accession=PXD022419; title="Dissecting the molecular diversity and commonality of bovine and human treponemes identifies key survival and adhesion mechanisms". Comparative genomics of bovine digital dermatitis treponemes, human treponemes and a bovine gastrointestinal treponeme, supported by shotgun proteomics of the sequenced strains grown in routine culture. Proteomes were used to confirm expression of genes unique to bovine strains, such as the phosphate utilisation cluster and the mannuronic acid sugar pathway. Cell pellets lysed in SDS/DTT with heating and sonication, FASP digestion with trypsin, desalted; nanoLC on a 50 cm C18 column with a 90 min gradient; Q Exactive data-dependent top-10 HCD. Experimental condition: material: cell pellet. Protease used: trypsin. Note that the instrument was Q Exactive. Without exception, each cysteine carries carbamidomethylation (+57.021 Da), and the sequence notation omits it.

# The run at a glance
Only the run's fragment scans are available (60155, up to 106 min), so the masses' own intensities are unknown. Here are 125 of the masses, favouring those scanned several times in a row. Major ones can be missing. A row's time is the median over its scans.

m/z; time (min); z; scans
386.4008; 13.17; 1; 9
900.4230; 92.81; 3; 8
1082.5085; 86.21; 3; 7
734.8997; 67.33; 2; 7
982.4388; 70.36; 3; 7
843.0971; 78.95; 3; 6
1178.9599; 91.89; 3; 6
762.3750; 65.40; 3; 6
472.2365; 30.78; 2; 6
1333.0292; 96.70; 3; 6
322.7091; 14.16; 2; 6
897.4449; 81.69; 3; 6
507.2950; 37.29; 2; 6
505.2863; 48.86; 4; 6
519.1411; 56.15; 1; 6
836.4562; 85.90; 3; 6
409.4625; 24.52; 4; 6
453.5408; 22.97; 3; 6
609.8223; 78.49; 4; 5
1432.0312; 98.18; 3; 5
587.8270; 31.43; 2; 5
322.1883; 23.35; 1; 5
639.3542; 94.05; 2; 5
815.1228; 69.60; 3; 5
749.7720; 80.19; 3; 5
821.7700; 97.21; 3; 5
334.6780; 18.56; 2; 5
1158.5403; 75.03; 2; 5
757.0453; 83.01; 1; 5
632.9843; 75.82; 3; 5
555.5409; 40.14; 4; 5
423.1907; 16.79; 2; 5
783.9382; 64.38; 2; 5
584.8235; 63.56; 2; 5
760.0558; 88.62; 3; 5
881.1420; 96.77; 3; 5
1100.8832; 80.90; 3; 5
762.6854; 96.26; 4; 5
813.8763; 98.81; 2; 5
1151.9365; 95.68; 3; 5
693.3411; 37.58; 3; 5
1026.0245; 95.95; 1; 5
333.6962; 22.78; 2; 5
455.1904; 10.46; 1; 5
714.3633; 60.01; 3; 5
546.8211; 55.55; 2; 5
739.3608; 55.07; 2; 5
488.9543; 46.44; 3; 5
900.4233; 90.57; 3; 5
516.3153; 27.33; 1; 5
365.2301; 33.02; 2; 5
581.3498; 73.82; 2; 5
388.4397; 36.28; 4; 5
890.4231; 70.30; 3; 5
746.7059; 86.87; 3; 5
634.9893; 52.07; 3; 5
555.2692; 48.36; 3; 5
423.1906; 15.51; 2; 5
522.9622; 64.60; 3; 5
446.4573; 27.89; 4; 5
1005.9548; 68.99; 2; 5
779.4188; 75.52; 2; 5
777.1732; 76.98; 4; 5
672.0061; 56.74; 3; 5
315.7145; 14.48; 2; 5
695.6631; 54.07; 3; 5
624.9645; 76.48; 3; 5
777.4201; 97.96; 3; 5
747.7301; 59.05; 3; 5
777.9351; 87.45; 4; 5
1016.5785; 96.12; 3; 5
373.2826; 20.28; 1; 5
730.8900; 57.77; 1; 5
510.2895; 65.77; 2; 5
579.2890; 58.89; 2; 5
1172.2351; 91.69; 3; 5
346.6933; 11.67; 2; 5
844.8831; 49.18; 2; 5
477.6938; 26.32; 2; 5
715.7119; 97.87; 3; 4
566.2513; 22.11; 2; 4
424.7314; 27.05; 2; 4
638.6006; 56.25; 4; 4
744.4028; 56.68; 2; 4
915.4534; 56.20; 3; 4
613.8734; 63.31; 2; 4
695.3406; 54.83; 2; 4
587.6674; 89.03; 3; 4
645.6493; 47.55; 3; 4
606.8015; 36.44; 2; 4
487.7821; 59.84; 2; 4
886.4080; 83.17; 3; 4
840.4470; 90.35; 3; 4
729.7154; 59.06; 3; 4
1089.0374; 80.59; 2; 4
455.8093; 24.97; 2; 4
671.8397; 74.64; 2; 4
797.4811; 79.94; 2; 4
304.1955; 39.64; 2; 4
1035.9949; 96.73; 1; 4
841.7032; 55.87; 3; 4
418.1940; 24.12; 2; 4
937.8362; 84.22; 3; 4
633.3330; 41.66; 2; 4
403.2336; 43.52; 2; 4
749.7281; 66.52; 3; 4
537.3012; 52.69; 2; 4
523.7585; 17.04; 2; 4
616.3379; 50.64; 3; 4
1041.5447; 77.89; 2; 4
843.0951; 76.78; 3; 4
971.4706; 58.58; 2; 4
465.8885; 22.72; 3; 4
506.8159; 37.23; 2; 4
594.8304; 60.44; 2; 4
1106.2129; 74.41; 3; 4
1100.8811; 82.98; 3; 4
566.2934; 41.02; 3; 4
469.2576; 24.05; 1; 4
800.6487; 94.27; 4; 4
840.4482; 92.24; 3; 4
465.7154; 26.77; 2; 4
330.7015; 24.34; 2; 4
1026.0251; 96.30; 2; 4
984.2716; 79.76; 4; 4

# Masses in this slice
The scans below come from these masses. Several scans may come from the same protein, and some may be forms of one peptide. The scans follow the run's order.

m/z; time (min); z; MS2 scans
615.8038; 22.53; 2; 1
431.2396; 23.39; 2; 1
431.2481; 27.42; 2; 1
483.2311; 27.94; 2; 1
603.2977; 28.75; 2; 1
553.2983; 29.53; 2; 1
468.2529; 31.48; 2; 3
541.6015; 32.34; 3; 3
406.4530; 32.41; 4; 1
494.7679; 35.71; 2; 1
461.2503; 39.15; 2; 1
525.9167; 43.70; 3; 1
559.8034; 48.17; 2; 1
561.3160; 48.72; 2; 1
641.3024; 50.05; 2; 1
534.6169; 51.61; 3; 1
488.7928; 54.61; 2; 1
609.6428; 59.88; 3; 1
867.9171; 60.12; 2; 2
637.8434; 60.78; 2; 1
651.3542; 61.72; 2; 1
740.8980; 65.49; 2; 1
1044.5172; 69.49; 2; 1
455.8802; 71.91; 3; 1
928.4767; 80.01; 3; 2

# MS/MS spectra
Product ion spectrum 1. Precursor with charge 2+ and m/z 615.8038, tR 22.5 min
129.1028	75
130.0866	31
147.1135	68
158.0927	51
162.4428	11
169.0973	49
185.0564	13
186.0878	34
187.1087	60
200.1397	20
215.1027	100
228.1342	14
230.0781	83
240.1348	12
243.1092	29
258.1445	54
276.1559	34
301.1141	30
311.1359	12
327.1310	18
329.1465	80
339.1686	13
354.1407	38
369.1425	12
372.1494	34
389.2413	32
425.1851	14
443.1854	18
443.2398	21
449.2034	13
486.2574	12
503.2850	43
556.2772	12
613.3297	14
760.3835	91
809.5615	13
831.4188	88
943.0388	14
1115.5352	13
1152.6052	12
Explained peaks: 147.11 is y1 +K | 276.16 is y2 +E | 389.24 is y3 +I | 503.29 is y4 +N | 760.38 is y6 +EQ | 831.42 is y7 +A | 215.10 is b2 +VD | 329.15 is b3 +N | 129.10 is y1-H2O | 130.09 is y1-NH3 | 258.14 is y2-H2O | 486.26 is y4-NH3 | 613.33 is y5-H2O | 311.14 is b3-H2O | 187.11 is a2 | 158.09 is int(NA-CO) | 186.09 is int(NA) | 200.14 is int(NI-CO) | 228.13 is int(NI) | 230.08 is int(DN) | 243.11 is int(QN) | 301.11 is int(DNA) | 354.14 is int(EQN-H2O) | 372.15 is int(EQN)
Best hit: VDNAAEQNIEK (confident, 99%)
Protein: LytR family transcriptional regulator (TPHV1_40121, A0A0B7GVU5, Treponema phagedenis)

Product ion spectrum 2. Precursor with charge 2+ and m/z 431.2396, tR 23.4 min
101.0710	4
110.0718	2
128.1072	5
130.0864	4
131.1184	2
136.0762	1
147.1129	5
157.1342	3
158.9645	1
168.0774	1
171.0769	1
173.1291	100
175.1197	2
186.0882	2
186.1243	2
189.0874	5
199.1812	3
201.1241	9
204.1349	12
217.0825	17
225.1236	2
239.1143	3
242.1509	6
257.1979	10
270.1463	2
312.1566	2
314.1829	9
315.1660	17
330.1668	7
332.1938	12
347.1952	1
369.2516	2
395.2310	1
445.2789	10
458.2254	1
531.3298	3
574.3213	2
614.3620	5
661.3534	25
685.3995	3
Explained peaks: 147.11 is y1 +K | 204.13 is y2 +G | 332.19 is y3 +Q | 445.28 is y4 +I | 574.32 is y5 +E | 661.35 is y6 +S | 201.12 is b2 +SL | 130.09 is y1-NH3 | 186.12 is y2-H2O | 314.18 is y3-H2O | 315.17 is y3-NH3 | 270.15 is b3-H2O | 173.13 is a2 | 186.09 is int(QG) | 189.09 is int(SE-CO) | 217.08 is int(SE) | 242.15 is int(IQ) | 312.16 is int(LSE-H2O) | 330.17 is int(LSE) | 458.23 is int(SEIQ) | 101.07 is immonium Q
Best hit: SLSEIQGK (confident, 99%)
Protein: DNA-directed RNA polymerase subunit alpha (rpoA, A0A0B7GX48, Treponema phagedenis)

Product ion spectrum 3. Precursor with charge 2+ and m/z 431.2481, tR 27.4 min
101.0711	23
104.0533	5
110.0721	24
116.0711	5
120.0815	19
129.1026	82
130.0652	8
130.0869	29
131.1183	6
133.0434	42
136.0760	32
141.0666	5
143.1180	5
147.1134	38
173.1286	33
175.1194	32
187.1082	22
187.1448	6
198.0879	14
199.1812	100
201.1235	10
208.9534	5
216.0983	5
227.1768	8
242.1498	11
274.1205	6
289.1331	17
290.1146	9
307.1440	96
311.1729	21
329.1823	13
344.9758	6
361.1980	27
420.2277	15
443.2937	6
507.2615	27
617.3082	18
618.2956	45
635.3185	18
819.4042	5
Explained peaks: 147.11 is y1 +K | 307.14 is y2 +C | 420.23 is y3 +I | 507.26 is y4 +S | 635.32 is y5 +Q | 227.18 is b2 +LI | 129.10 is y1-H2O | 130.09 is y1-NH3 | 289.13 is y2-H2O | 290.11 is y2-NH3 | 617.31 is y5-H2O | 618.30 is y5-NH3 | 199.18 is a2 | 173.13 is int(SI-CO) | 198.09 is int(QS-H2O) | 201.12 is int(SI) | 216.10 is int(QS) | 242.15 is int(IQ) | 274.12 is int(IC) | 311.17 is int(IQS-H2O) | 329.18 is int(IQS) | 101.07 is immonium Q | 133.04 is immonium C(cam)
Best hit: LIQSICK (confident, 99%)
Protein: LytR family transcriptional regulator (TPHV1_40121, A0A0B7GVU5, Treponema phagedenis)

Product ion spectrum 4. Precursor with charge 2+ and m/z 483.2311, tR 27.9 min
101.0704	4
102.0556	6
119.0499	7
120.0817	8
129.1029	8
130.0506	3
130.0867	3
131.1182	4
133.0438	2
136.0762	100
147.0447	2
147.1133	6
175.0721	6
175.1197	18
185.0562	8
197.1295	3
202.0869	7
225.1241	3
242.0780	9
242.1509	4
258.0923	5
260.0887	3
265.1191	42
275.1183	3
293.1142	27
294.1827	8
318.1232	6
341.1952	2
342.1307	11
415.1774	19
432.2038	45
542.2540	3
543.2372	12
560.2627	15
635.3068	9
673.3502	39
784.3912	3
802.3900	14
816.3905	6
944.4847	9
Explained peaks: 175.12 is y1 +R | 432.20 is y3 +PC | 560.26 is y4 +Q | 673.35 is y5 +I | 802.39 is y6 +E | 293.11 is b2 +YE | 318.12 is y2-NH3 | 415.18 is y3-NH3 | 542.25 is y4-H2O | 543.24 is y4-NH3 | 265.12 is a2 | 242.15 is int(IQ) | 258.09 is int(PC) | 101.07 is immonium Q | 102.06 is immonium E | 133.04 is immonium C(cam) | 136.08 is immonium Y
Best hit: YEIQPCR (confident, 99%)
Protein: DNA-directed RNA polymerase subunit alpha (rpoA, A0A0B7GX48, Treponema phagedenis)

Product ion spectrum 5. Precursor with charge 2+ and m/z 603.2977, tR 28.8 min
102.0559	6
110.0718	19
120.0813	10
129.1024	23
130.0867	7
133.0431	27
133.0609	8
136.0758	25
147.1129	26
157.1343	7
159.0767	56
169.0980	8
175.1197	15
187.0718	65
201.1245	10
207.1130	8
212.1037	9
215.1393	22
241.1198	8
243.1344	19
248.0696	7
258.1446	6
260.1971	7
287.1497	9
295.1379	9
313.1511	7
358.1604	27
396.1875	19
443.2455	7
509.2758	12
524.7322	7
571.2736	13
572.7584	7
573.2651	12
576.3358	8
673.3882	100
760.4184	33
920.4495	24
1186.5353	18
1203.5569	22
Explained peaks: 147.11 is y1 +K | 260.20 is y2 +I | 576.34 is y6 | 673.39 is y7 +P | 760.42 is y8 +S | 920.45 is y9 +C | 187.07 is b2 +DA | 129.10 is y1-H2O | 130.09 is y1-NH3 | 159.08 is a2 | 258.14 is a3 | 212.10 is int(PGG) | 215.14 is int(TI) | 248.07 is int(CS) | 313.15 is int(PGGT) | 133.04 is immonium C(cam)
Best hit: DAVCSPGGTTIK (confident, 99%)
Protein: Pyrroline-5-carboxylate reductase (proC, A0AAF1DBA4, Treponema phagedenis)

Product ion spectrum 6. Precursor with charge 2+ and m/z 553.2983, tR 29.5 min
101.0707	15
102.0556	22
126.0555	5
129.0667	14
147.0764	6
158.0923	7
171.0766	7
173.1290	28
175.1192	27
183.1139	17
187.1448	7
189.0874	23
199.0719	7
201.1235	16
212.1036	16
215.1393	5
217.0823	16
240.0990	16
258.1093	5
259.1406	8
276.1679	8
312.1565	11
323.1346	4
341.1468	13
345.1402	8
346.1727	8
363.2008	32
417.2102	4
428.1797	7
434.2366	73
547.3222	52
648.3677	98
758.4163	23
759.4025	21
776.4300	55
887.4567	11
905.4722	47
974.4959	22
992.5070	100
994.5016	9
Explained peaks: 175.12 is y1 +R | 276.17 is y2 +T | 363.20 is y3 +S | 434.24 is y4 +A | 547.32 is y5 +L | 648.37 is y6 +T | 776.43 is y7 +Q | 905.47 is y8 +E | 992.51 is y9 +S | 201.12 is b2 +IS | 158.09 is y1-NH3 | 259.14 is y2-NH3 | 346.17 is y3-NH3 | 417.21 is y4-NH3 | 758.42 is y7-H2O | 759.40 is y7-NH3 | 887.46 is y8-H2O | 974.50 is y9-H2O | 183.11 is b2-H2O | 312.16 is b3-H2O | 173.13 is a2 | 171.08 is int(ST-H2O) | 187.14 is int(TL-CO) | 189.09 is int(ST) | 199.07 is int(SE-H2O) | 215.14 is int(TL) | 217.08 is int(SE) | 240.10 is int(EQ-H2O) | 258.11 is int(EQ) | 345.14 is int(SEQ) | 101.07 is immonium Q | 102.06 is immonium E
Best hit: ISEQTLASTR (confident, 99%)
Protein: DNA-directed RNA polymerase subunit alpha (rpoA, A0A0B7GX48, Treponema phagedenis)

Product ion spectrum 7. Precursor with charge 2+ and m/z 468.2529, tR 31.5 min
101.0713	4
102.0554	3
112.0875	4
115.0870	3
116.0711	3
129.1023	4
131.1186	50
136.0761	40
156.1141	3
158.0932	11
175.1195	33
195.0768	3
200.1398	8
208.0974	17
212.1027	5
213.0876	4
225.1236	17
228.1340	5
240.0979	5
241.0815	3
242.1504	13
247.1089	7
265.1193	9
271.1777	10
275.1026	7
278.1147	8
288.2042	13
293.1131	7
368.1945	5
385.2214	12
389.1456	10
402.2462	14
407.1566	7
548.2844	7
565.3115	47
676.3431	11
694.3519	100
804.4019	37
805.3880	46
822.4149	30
Explained peaks: 175.12 is y1 +R | 288.20 is y2 +L | 402.25 is y3 +N | 565.31 is y4 +Y | 694.35 is y5 +E | 822.41 is y6 +Q | 242.15 is b2 +LQ | 158.09 is y1-NH3 | 271.18 is y2-NH3 | 385.22 is y3-NH3 | 548.28 is y4-NH3 | 676.34 is y5-H2O | 804.40 is y6-H2O | 805.39 is y6-NH3 | 225.12 is b2-NH3 | 200.14 is int(NL-CO) | 228.13 is int(NL) | 265.12 is int(EY-CO) | 275.10 is int(EY-H2O) | 278.11 is int(YN) | 293.11 is int(EY) | 389.15 is int(EYN-H2O) | 407.16 is int(EYN) | 101.07 is immonium Q | 102.06 is immonium E | 112.09 is immonium R-NH3 | 136.08 is immonium Y
Best hit: LQEYNLR (confident, 99%)
Protein: DNA-directed RNA polymerase subunit alpha (rpoA, A0A0B7GX48, Treponema phagedenis)

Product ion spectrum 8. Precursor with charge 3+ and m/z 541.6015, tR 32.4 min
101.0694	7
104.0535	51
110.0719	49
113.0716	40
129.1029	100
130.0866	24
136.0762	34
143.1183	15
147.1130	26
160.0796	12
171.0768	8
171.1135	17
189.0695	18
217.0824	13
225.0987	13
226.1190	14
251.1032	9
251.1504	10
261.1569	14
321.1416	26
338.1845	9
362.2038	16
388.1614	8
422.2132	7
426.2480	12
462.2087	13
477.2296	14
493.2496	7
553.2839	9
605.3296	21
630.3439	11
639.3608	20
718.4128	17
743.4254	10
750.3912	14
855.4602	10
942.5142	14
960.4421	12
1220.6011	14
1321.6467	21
Explained peaks: 147.11 is y1 +K | 261.16 is y2 +N | 362.20 is y3 +T | 477.23 is y4 +D | 605.33 is y5 +K | 718.41 is y6 +L | 855.46 is y7 +H | 942.51 is y8 +S | 553.28 is y9++ +Y | 1220.60 is y10 +D | 1321.65 is y11 +T | 171.11 is b2 +LG | 129.10 is y1-H2O | 130.09 is y1-NH3 | 143.12 is a2 | 189.07 is int(GM) | 217.08 is int(TD) | 225.10 is int(SH) | 251.10 is int(YS) | 251.15 is int(HL) | 338.18 is int(SHL) | 388.16 is int(YSH) | 104.05 is immonium M | 110.07 is immonium H | 136.08 is immonium Y
Best hit: LGMTDYSHLKDTNK (confident, 99%)
Protein: DNA-directed RNA polymerase subunit alpha (rpoA, A0A0B7GX48, Treponema phagedenis)

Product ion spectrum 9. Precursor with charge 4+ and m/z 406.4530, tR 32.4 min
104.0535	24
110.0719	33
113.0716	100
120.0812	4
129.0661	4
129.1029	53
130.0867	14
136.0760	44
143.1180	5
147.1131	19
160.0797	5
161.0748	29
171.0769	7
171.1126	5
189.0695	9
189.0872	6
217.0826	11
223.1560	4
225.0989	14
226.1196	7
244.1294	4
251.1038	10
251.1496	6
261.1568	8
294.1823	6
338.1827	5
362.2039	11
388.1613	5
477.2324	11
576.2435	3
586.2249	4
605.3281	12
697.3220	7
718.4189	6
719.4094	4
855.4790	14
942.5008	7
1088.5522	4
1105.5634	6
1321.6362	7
The same neutral mass as scan 8, in a different charge state and at about the same time. The peaks in common include scan 8's y2, y3, y4, y5, y6, y7, y8 and y11.
Explained peaks: 147.11 is y1 +K | 261.16 is y2 +N | 362.20 is y3 +T | 477.23 is y4 +D | 605.33 is y5 +K | 718.42 is y6 +L | 855.48 is y7 +H | 942.50 is y8 +S | 1105.56 is y9 +Y | 1321.64 is y11 +TD | 171.11 is b2 +LG | 129.10 is y1-H2O | 130.09 is y1-NH3 | 244.13 is y2-NH3 | 1088.55 is y9-NH3 | 143.12 is a2 | 161.07 is int(GM-CO) | 189.07 is int(GM) | 189.09 is int(TD-CO) | 217.08 is int(TD) | 223.16 is int(HL-CO) | 225.10 is int(SH) | 251.10 is int(YS) | 251.15 is int(HL) | 338.18 is int(SHL) | 388.16 is int(YSH) | 104.05 is immonium M | 110.07 is immonium H | 136.08 is immonium Y
Best hit: LGMTDYSHLKDTNK (confident, 99%)
Protein: DNA-directed RNA polymerase subunit alpha (rpoA, A0A0B7GX48, Treponema phagedenis)

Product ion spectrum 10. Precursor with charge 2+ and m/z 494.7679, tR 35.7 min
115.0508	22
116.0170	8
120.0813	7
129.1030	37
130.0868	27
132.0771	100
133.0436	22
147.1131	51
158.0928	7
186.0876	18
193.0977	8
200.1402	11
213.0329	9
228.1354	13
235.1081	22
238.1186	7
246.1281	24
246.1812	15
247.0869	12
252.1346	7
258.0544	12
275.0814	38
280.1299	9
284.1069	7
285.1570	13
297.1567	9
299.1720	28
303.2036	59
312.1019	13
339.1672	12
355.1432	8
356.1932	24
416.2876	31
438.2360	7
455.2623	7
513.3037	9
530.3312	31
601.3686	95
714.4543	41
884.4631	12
Explained peaks: 147.11 is y1 +K | 246.18 is y2 +V | 303.20 is y3 +G | 416.29 is y4 +I | 530.33 is y5 +N | 601.37 is y6 +A | 714.45 is y7 +L | 275.08 is b2 +NC | 129.10 is y1-H2O | 130.09 is y1-NH3 | 513.30 is y5-NH3 | 258.05 is b2-NH3 | 247.09 is a2 | 158.09 is int(AN-CO) | 186.09 is int(AN) | 200.14 is int(NI-CO) | 228.14 is int(NI) | 285.16 is int(NIG) | 299.17 is int(LAN) | 356.19 is int(ANIG) | 133.04 is immonium C(cam)
Best hit: NCLANIGVK (confident, 99%)
Protein: DNA-directed RNA polymerase subunit alpha (rpoA, A0A0B7GX48, Treponema phagedenis)

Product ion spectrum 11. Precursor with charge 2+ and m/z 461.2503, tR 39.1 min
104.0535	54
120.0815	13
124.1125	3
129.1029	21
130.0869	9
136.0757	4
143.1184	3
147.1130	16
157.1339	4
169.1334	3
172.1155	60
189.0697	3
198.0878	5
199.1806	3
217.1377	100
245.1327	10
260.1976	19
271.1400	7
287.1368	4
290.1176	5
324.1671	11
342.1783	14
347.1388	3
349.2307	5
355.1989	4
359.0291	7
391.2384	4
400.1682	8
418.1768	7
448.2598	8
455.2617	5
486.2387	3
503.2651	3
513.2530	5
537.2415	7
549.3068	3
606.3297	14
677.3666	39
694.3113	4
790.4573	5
Explained peaks: 147.11 is y1 +K | 260.20 is y2 +L | 391.24 is y3 +M | 448.26 is y4 +G | 549.31 is y5 +T | 606.33 is y6 +G | 677.37 is y7 +A | 790.46 is y8 +L | 245.13 is b2 +ML | 129.10 is y1-H2O | 130.09 is y1-NH3 | 513.25 is b6-H2O | 217.14 is a2 | 189.07 is int(GM) | 287.14 is int(AGTG) | 290.12 is int(TGM) | 347.14 is int(GTGM) | 104.05 is immonium M
Best hit: MLAGTGMLK (confident, 99%)
Protein: Pyrroline-5-carboxylate reductase (proC, A0AAF1DBA4, Treponema phagedenis)

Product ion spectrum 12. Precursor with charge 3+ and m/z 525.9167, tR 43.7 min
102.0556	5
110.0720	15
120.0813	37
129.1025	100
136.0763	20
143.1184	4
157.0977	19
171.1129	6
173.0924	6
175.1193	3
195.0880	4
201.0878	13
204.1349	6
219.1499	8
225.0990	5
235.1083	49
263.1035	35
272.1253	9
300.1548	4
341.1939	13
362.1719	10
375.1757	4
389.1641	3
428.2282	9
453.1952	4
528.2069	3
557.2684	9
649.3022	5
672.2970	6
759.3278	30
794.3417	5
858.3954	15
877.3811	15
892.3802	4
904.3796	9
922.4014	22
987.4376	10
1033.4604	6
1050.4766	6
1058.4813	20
Explained peaks: 204.13 is y2 +GK | 341.19 is y3 +H | 428.23 is y4 +S | 557.27 is y5 +E | 672.30 is y6 +D | 759.33 is y7 +S | 858.40 is y8 +V | 987.44 is y9 +E | 1058.48 is y10 +A | 157.10 is b2 +GV | 272.13 is b3 +D | 129.10 is a2 | 143.12 is int(VA-CO) | 171.11 is int(VA) | 173.09 is int(AE-CO) | 195.09 is int(HG) | 201.09 is int(AE) | 225.10 is int(SH) | 235.11 is int(DF-CO) | 263.10 is int(DF) | 300.15 is int(VAE) | 362.17 is int(VDF) | 102.06 is immonium E | 110.07 is immonium H | 120.08 is immonium F
Best hit: GVDFVAEVSDESHGK (confident, 99%)
Protein: DNA-directed RNA polymerase subunit alpha (rpoA, A0A0B7GX48, Treponema phagedenis)

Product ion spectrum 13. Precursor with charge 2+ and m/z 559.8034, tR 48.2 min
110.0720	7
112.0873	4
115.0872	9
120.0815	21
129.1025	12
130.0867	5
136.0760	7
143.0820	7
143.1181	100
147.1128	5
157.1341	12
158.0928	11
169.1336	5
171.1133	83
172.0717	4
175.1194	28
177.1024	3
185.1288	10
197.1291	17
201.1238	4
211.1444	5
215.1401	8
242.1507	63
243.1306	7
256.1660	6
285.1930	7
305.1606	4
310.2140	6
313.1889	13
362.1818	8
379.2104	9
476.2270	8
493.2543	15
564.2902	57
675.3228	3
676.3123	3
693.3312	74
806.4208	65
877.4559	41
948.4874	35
Explained peaks: 175.12 is y1 +R | 379.21 is y3 +GF | 493.25 is y4 +N | 564.29 is y5 +A | 693.33 is y6 +E | 806.42 is y7 +L | 877.46 is y8 +A | 948.49 is y9 +A | 171.11 is b2 +GL | 242.15 is b3 +A | 313.19 is b4 +A | 158.09 is y1-NH3 | 305.16 is y2-NH3 | 362.18 is y3-NH3 | 476.23 is y4-NH3 | 675.32 is y6-H2O | 676.31 is y6-NH3 | 143.12 is a2 | 285.19 is a4 | 115.09 is int(AA-CO) | 143.08 is int(AA) | 157.13 is int(LA-CO) | 172.07 is int(NG) | 185.13 is int(LA) | 256.17 is int(LAA) | 112.09 is immonium R-NH3 | 120.08 is immonium F
Best hit: GLAALEANGFR (confident, 99%)
Protein: Pyrroline-5-carboxylate reductase (proC, A0AAF1DBA4, Treponema phagedenis)

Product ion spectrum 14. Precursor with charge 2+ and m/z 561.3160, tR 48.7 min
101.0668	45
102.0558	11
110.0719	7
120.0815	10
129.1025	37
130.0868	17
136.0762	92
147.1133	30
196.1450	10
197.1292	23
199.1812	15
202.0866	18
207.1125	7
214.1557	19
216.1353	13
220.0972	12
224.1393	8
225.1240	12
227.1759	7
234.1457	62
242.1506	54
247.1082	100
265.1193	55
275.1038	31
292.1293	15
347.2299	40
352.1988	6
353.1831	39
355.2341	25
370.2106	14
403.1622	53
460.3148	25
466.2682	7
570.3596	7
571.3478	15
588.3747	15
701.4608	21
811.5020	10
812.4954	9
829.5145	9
Explained peaks: 147.11 is y1 +K | 234.15 is y2 +S | 347.23 is y3 +L | 460.31 is y4 +I | 588.37 is y5 +Q | 701.46 is y6 +L | 829.51 is y7 +Q | 129.10 is y1-H2O | 130.09 is y1-NH3 | 216.14 is y2-H2O | 570.36 is y5-H2O | 571.35 is y5-NH3 | 811.50 is y7-H2O | 812.50 is y7-NH3 | 275.10 is b2-H2O | 403.16 is b3-H2O | 102.06 is a1 | 265.12 is a2 | 199.18 is int(IL-CO) | 214.16 is int(QL-CO) | 227.18 is int(IL) | 242.15 is int(QL) | 292.13 is int(YQ) | 355.23 is int(LQI) | 370.21 is int(QLQ) | 136.08 is immonium Y
Best hit: EYQLQILSK (confident, 99%)
Protein: DNA-directed RNA polymerase subunit alpha (rpoA, A0A0B7GX48, Treponema phagedenis)

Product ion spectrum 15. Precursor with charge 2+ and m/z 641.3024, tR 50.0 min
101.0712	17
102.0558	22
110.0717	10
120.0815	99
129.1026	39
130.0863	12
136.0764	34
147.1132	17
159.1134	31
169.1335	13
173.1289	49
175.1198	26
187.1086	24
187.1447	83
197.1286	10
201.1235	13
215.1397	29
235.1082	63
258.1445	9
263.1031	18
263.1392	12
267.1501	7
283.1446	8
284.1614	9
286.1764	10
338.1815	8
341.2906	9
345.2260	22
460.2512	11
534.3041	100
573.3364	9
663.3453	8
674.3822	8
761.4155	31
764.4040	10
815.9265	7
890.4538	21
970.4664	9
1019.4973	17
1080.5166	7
Explained peaks: 175.12 is y1 +R | 345.23 is y3 +GI | 460.25 is y4 +D | 573.34 is y5 +I | 674.38 is y6 +T | 761.42 is y7 +S | 890.45 is y8 +E | 1019.50 is y9 +E | 263.10 is b2 +DF | 235.11 is a2 | 102.06 is immonium E | 120.08 is immonium F
Best hit: DFEESTIDGIR (confident, 99%)
Protein: Uncharacterized protein (TPHV1_10076, A0A0B7GPN0, Treponema phagedenis)

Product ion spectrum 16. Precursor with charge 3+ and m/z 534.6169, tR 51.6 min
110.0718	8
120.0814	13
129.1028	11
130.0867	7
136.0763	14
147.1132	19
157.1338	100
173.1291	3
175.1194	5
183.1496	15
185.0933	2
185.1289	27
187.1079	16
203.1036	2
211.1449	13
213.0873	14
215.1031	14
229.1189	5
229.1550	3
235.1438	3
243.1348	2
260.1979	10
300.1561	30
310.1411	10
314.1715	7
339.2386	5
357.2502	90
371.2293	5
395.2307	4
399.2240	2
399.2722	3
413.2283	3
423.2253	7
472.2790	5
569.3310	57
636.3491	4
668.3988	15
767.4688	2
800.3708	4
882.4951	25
Explained peaks: 175.12 is y1 +R | 413.23 is y3 +TH | 800.37 is y7 | 235.14 is a2 | 110.07 is immonium H | 136.08 is immonium Y
Best hit: VYALEILNGTDTHR (tentative, 60%)
Protein: LytR family transcriptional regulator (TPHV1_40121, A0A0B7GVU5, Treponema phagedenis), if the peptide is right
Looks chimeric with: AIDVVPDPLK (2+, m/z 533.81): 147.11 is y1 | 185.13 is b2 | 260.20 is y2 | 300.16 is b3 | 357.25 is y3 | 399.22 is b4 | 472.28 is y4 | 569.33 is y5 | 668.40 is y6 | 767.47 is y7 | 882.50 is y8

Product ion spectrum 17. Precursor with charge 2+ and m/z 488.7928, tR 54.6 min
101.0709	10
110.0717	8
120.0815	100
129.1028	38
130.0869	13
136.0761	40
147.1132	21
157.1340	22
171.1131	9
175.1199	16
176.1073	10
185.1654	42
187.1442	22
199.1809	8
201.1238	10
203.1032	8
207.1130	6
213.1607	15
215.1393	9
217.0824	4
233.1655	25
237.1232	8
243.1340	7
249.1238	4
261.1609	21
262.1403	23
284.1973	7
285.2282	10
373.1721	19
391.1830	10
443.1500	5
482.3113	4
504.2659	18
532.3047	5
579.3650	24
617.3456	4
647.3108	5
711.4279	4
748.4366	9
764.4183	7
Explained peaks: 147.11 is y1 +K | 262.14 is y2 +D | 391.18 is y3 +E | 504.27 is y4 +I | 617.35 is y5 +I | 764.42 is y6 +F | 213.16 is b2 +VL | 129.10 is y1-H2O | 130.09 is y1-NH3 | 373.17 is y3-H2O | 185.17 is a2 | 215.14 is int(IE-CO) | 233.17 is int(LF-CO) | 243.13 is int(IE) | 261.16 is int(LF) | 120.08 is immonium F
Best hit: VLFIIEDK (confident, 99%)
Protein: LytR family transcriptional regulator (TPHV1_40121, A0A0B7GVU5, Treponema phagedenis)

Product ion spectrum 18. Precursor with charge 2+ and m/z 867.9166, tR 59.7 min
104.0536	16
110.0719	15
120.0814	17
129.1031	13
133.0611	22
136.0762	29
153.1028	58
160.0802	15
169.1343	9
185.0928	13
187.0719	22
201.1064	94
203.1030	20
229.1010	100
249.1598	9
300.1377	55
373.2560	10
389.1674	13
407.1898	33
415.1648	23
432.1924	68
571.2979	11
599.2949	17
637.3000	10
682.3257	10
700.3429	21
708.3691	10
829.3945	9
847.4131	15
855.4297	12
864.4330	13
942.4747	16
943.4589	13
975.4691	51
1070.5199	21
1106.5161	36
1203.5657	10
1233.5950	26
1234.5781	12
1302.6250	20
Explained peaks: 373.26 is y3 +VVR | 708.37 is y6 +GYD | 855.43 is y7 +F | 942.47 is y8 +S | 1070.52 is y9 +Q | 1233.60 is y10 +Y | 203.10 is b2 +TT | 389.17 is b4 +AD | 185.09 is b2-H2O | 120.08 is immonium F | 136.08 is immonium Y
Best hit: TTADIYQSFGYDVVR (fairly confident, 90%)
Protein: LytR family transcriptional regulator (TPHV1_40121, A0A0B7GVU5, Treponema phagedenis)

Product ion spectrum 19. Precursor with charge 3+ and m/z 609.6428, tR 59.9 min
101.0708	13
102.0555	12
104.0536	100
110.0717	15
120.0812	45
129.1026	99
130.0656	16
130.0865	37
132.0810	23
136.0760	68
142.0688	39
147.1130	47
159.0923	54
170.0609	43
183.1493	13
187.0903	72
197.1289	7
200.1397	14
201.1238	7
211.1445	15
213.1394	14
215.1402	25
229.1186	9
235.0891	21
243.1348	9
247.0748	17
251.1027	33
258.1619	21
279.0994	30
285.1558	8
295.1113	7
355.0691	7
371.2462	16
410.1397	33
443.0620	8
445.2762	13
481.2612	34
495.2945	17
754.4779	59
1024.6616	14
Explained peaks: 147.11 is y1 +K | 445.28 is y4 +NAI | 754.48 is y7 +PIV | 1024.66 is y10 +AAK | 129.10 is y1-H2O | 130.09 is y1-NH3 | 235.09 is a2 | 285.16 is int(VNA) | 410.14 is int(MDY) | 495.29 is int(PIVNA) | 104.05 is immonium M | 136.08 is immonium Y
Best hit: MMDYMMAAKPIVNAIK (fairly confident, 90%)
Protein: Uncharacterized protein (TPHV1_10076, A0A0B7GPN0, Treponema phagedenis)

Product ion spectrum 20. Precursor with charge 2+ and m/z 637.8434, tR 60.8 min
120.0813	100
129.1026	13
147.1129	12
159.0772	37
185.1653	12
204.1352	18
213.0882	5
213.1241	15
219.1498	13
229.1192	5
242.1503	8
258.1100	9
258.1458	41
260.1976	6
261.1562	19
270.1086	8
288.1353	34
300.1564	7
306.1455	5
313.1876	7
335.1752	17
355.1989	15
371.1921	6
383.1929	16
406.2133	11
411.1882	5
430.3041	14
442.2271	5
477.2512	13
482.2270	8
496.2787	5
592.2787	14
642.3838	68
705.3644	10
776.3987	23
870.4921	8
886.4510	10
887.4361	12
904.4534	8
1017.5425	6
Explained peaks: 147.11 is y1 +K | 204.14 is y2 +G | 335.18 is y3 +M | 406.21 is y4 +A | 477.25 is y5 +A | 592.28 is y6 +D | 705.36 is y7 +I | 776.40 is y8 +A | 904.45 is y9 +Q | 1017.54 is y10 +I | 159.08 is b2 +SA | 258.15 is b3 +V | 129.10 is y1-H2O | 886.45 is y9-H2O | 887.44 is y9-NH3 | 258.11 is int(DAA) | 300.16 is int(AID) | 313.19 is int(IQA) | 371.19 is int(AIDA)
Best hit: SAVIQAIDAAMGK (confident, 99%)
Protein: Pyrroline-5-carboxylate reductase (proC, A0AAF1DBA4, Treponema phagedenis)

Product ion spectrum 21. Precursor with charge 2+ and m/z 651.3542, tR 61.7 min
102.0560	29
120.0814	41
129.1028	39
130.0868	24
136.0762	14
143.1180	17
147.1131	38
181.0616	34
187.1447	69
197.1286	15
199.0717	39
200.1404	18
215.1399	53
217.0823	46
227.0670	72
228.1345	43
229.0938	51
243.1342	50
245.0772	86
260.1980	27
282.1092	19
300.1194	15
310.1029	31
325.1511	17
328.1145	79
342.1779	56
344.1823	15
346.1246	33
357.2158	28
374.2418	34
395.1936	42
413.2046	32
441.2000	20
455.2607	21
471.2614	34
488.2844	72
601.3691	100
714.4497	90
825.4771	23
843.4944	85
Explained peaks: 147.11 is y1 +K | 260.20 is y2 +L | 374.24 is y3 +N | 488.28 is y4 +N | 601.37 is y5 +L | 714.45 is y6 +I | 843.49 is y7 +E | 245.08 is b2 +ED | 346.12 is b3 +T | 129.10 is y1-H2O | 130.09 is y1-NH3 | 357.22 is y3-NH3 | 471.26 is y4-NH3 | 825.48 is y7-H2O | 227.07 is b2-H2O | 328.11 is b3-H2O | 441.20 is b4-H2O | 102.06 is a1 | 217.08 is a2 | 187.14 is int(TL-CO) | 197.13 is int(TL-H2O) | 200.14 is int(LN-CO) | 215.14 is int(TL) | 228.13 is int(LN) | 229.09 is int(NN) | 243.13 is int(LE) | 342.18 is int(LNN) | 344.18 is int(TLE) | 455.26 is int(ILNN)
Best hit: EDTLEILNNLK (confident, 99%)
Protein: DNA-directed RNA polymerase subunit alpha (rpoA, A0A0B7GX48, Treponema phagedenis)

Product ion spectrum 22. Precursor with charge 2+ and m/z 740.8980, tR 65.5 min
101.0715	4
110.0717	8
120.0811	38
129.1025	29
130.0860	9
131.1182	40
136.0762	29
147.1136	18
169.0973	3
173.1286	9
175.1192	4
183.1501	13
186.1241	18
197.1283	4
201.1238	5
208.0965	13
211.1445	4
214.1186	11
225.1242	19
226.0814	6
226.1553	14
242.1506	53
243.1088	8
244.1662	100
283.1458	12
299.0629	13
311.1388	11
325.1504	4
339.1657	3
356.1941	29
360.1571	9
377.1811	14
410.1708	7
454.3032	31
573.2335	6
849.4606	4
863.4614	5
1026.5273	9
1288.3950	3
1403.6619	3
Explained peaks: 147.11 is y1 +K | 244.17 is y2 +P | 454.30 is y4 +PI | 863.46 is y7 +FFD | 1026.53 is y8 +Y | 242.15 is b2 +LQ | 356.19 is b3 +N | 129.10 is y1-H2O | 130.09 is y1-NH3 | 226.16 is y2-H2O | 225.12 is b2-NH3 | 339.17 is b3-NH3 | 183.15 is int(PI-CO) | 186.12 is int(NV-CO) | 211.14 is int(PI) | 214.12 is int(NV) | 243.11 is int(QN) | 283.15 is int(YF-CO) | 311.14 is int(YF) | 360.16 is int(FDP) | 377.18 is int(NVY) | 410.17 is int(FFD) | 573.23 is int(YFFD) | 101.07 is immonium Q | 120.08 is immonium F | 136.08 is immonium Y
Best hit: LQNVYFFDPIPK (confident, 99%)
Protein: Uncharacterized protein (TPHV1_10076, A0A0B7GPN0, Treponema phagedenis)

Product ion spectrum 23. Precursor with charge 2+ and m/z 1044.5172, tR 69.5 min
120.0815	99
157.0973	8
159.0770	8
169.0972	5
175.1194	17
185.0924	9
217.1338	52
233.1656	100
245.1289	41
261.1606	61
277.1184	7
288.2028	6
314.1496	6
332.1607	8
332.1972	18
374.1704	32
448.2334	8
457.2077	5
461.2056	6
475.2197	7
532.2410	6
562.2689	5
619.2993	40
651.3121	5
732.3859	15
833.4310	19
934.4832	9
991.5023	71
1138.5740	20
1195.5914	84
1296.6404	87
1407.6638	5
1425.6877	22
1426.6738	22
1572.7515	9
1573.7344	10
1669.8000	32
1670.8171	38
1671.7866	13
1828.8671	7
Explained peaks: 175.12 is y1 +R | 288.20 is y2 +L | 448.23 is y3 +C | 619.30 is y5 +GN | 732.39 is y6 +I | 833.43 is y7 +T | 934.48 is y8 +T | 991.50 is y9 +G | 1138.57 is y10 +F | 1195.59 is y11 +G | 1296.64 is y12 +T | 1425.69 is y13 +E | 1572.75 is y14 +F | 1669.80 is y15 +P | 261.16 is b2 +FI | 332.20 is b3 +A | 1407.66 is y13-H2O | 233.17 is a2 | 157.10 is int(SP-CO) | 159.08 is int(AS) | 185.09 is int(SP) | 217.13 is int(PF-CO) | 245.13 is int(PF) | 277.12 is int(FE) | 314.15 is int(SPF-H2O) | 332.16 is int(SPF) | 374.17 is int(PFE) | 461.21 is int(SPFE) | 475.22 is int(PFET) | 532.24 is int(PFETG) | 120.08 is immonium F | 1670.82 is y15 isotope
Best hit: FIASPFETGFGTTIGNCLR (confident, 99%)
Protein: DNA-directed RNA polymerase subunit alpha (rpoA, A0A0B7GX48, Treponema phagedenis)

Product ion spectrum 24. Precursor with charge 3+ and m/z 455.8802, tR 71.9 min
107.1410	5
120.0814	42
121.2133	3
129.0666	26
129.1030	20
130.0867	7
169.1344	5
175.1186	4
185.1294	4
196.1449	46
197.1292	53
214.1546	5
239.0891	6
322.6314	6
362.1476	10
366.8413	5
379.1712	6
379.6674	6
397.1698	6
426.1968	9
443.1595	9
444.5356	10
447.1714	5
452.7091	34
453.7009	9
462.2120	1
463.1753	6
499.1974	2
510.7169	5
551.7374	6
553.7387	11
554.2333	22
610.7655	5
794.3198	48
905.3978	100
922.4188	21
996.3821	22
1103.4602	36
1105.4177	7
Explained peaks: none
Best hit: unknown

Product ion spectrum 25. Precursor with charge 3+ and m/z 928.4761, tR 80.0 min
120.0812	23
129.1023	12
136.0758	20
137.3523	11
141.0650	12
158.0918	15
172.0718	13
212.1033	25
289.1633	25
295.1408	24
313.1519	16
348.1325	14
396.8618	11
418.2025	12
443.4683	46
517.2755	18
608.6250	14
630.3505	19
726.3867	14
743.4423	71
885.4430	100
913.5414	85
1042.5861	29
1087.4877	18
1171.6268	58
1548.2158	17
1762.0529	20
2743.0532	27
Explained peaks: 289.16 is y2 +NR | 418.20 is y3 +E | 517.28 is y4 +V | 630.35 is y5 +I | 743.44 is y6 +I | 913.54 is y8 +GI | 1042.59 is y9 +E | 1171.63 is y10 +E | 313.15 is b6++ | 885.44 is b8 +FL | 158.09 is y1-NH3 | 141.07 is b2-H2O | 212.10 is int(PN) | 120.08 is immonium F
Best hit: GTEHISFLPNTACAIEEGIIIVENR (fairly confident, 90%)
Protein: Pyrroline-5-carboxylate reductase (proC, A0AAF1DBA4, Treponema phagedenis)

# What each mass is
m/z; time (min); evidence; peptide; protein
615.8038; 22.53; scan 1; VDNAAEQNIEK; LytR family transcriptional regulator (A0A0B7GVU5)
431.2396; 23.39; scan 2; SLSEIQGK; rpoA
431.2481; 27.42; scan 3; LIQSICK; LytR family transcriptional regulator (A0A0B7GVU5)
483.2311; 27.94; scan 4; YEIQPCR; rpoA
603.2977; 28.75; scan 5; DAVCSPGGTTIK; proC
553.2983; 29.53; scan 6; ISEQTLASTR; rpoA
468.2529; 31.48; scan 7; LQEYNLR; rpoA
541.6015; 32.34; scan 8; LGMTDYSHLKDTNK; rpoA
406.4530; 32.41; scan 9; LGMTDYSHLKDTNK; rpoA
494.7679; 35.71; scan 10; NCLANIGVK; rpoA
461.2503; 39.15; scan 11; MLAGTGMLK; proC
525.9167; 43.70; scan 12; GVDFVAEVSDESHGK; rpoA
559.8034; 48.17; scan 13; GLAALEANGFR; proC
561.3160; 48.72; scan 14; EYQLQILSK; rpoA
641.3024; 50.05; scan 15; DFEESTIDGIR; Uncharacterized protein (A0A0B7GPN0)
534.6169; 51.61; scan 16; VYALEILNGTDTHR (uncertain); LytR family transcriptional regulator (A0A0B7GVU5), if the peptide is right
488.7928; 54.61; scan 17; VLFIIEDK; LytR family transcriptional regulator (A0A0B7GVU5)
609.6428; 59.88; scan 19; MMDYMMAAKPIVNAIK; Uncharacterized protein (A0A0B7GPN0)
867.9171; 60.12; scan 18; TTADIYQSFGYDVVR; LytR family transcriptional regulator (A0A0B7GVU5)
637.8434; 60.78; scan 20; SAVIQAIDAAMGK; proC
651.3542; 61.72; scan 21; EDTLEILNNLK; rpoA
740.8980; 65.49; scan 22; LQNVYFFDPIPK; Uncharacterized protein (A0A0B7GPN0)
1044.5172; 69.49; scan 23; FIASPFETGFGTTIGNCLR; rpoA
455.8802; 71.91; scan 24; no label; -
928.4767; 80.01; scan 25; GTEHISFLPNTACAIEEGIIIVENR; proC

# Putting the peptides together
- Scans 1, 3, 17 and 18: 4 peptides of LytR family transcriptional regulator (TPHV1_40121, A0A0B7GVU5, Treponema phagedenis). These scans cover residues 64-71, 251-257 and 329-354 of its 414 residues. Scan 16 may belong here too.
- Scans 2, 4, 6, 7, 8, 9, 10, 12, 14, 21 and 23: 10 peptides of DNA-directed RNA polymerase subunit alpha (rpoA, A0A0B7GX48, Treponema phagedenis). These scans cover residues 15-48, 89-99, 132-140, 195-201, 281-289, 297-306 and 312-340 of its 351 residues.
- Scans 5, 11, 13, 20 and 25: 5 peptides of Pyrroline-5-carboxylate reductase (proC, A0AAF1DBA4, Treponema phagedenis). These scans cover residues 117-141, 212-220 and 232-267 of its 269 residues.
- Scans 15, 19 and 22: 3 peptides of Uncharacterized protein (TPHV1_10076, A0A0B7GPN0, Treponema phagedenis). These scans cover residues 55-65, 284-295 and 327-342 of its 413 residues.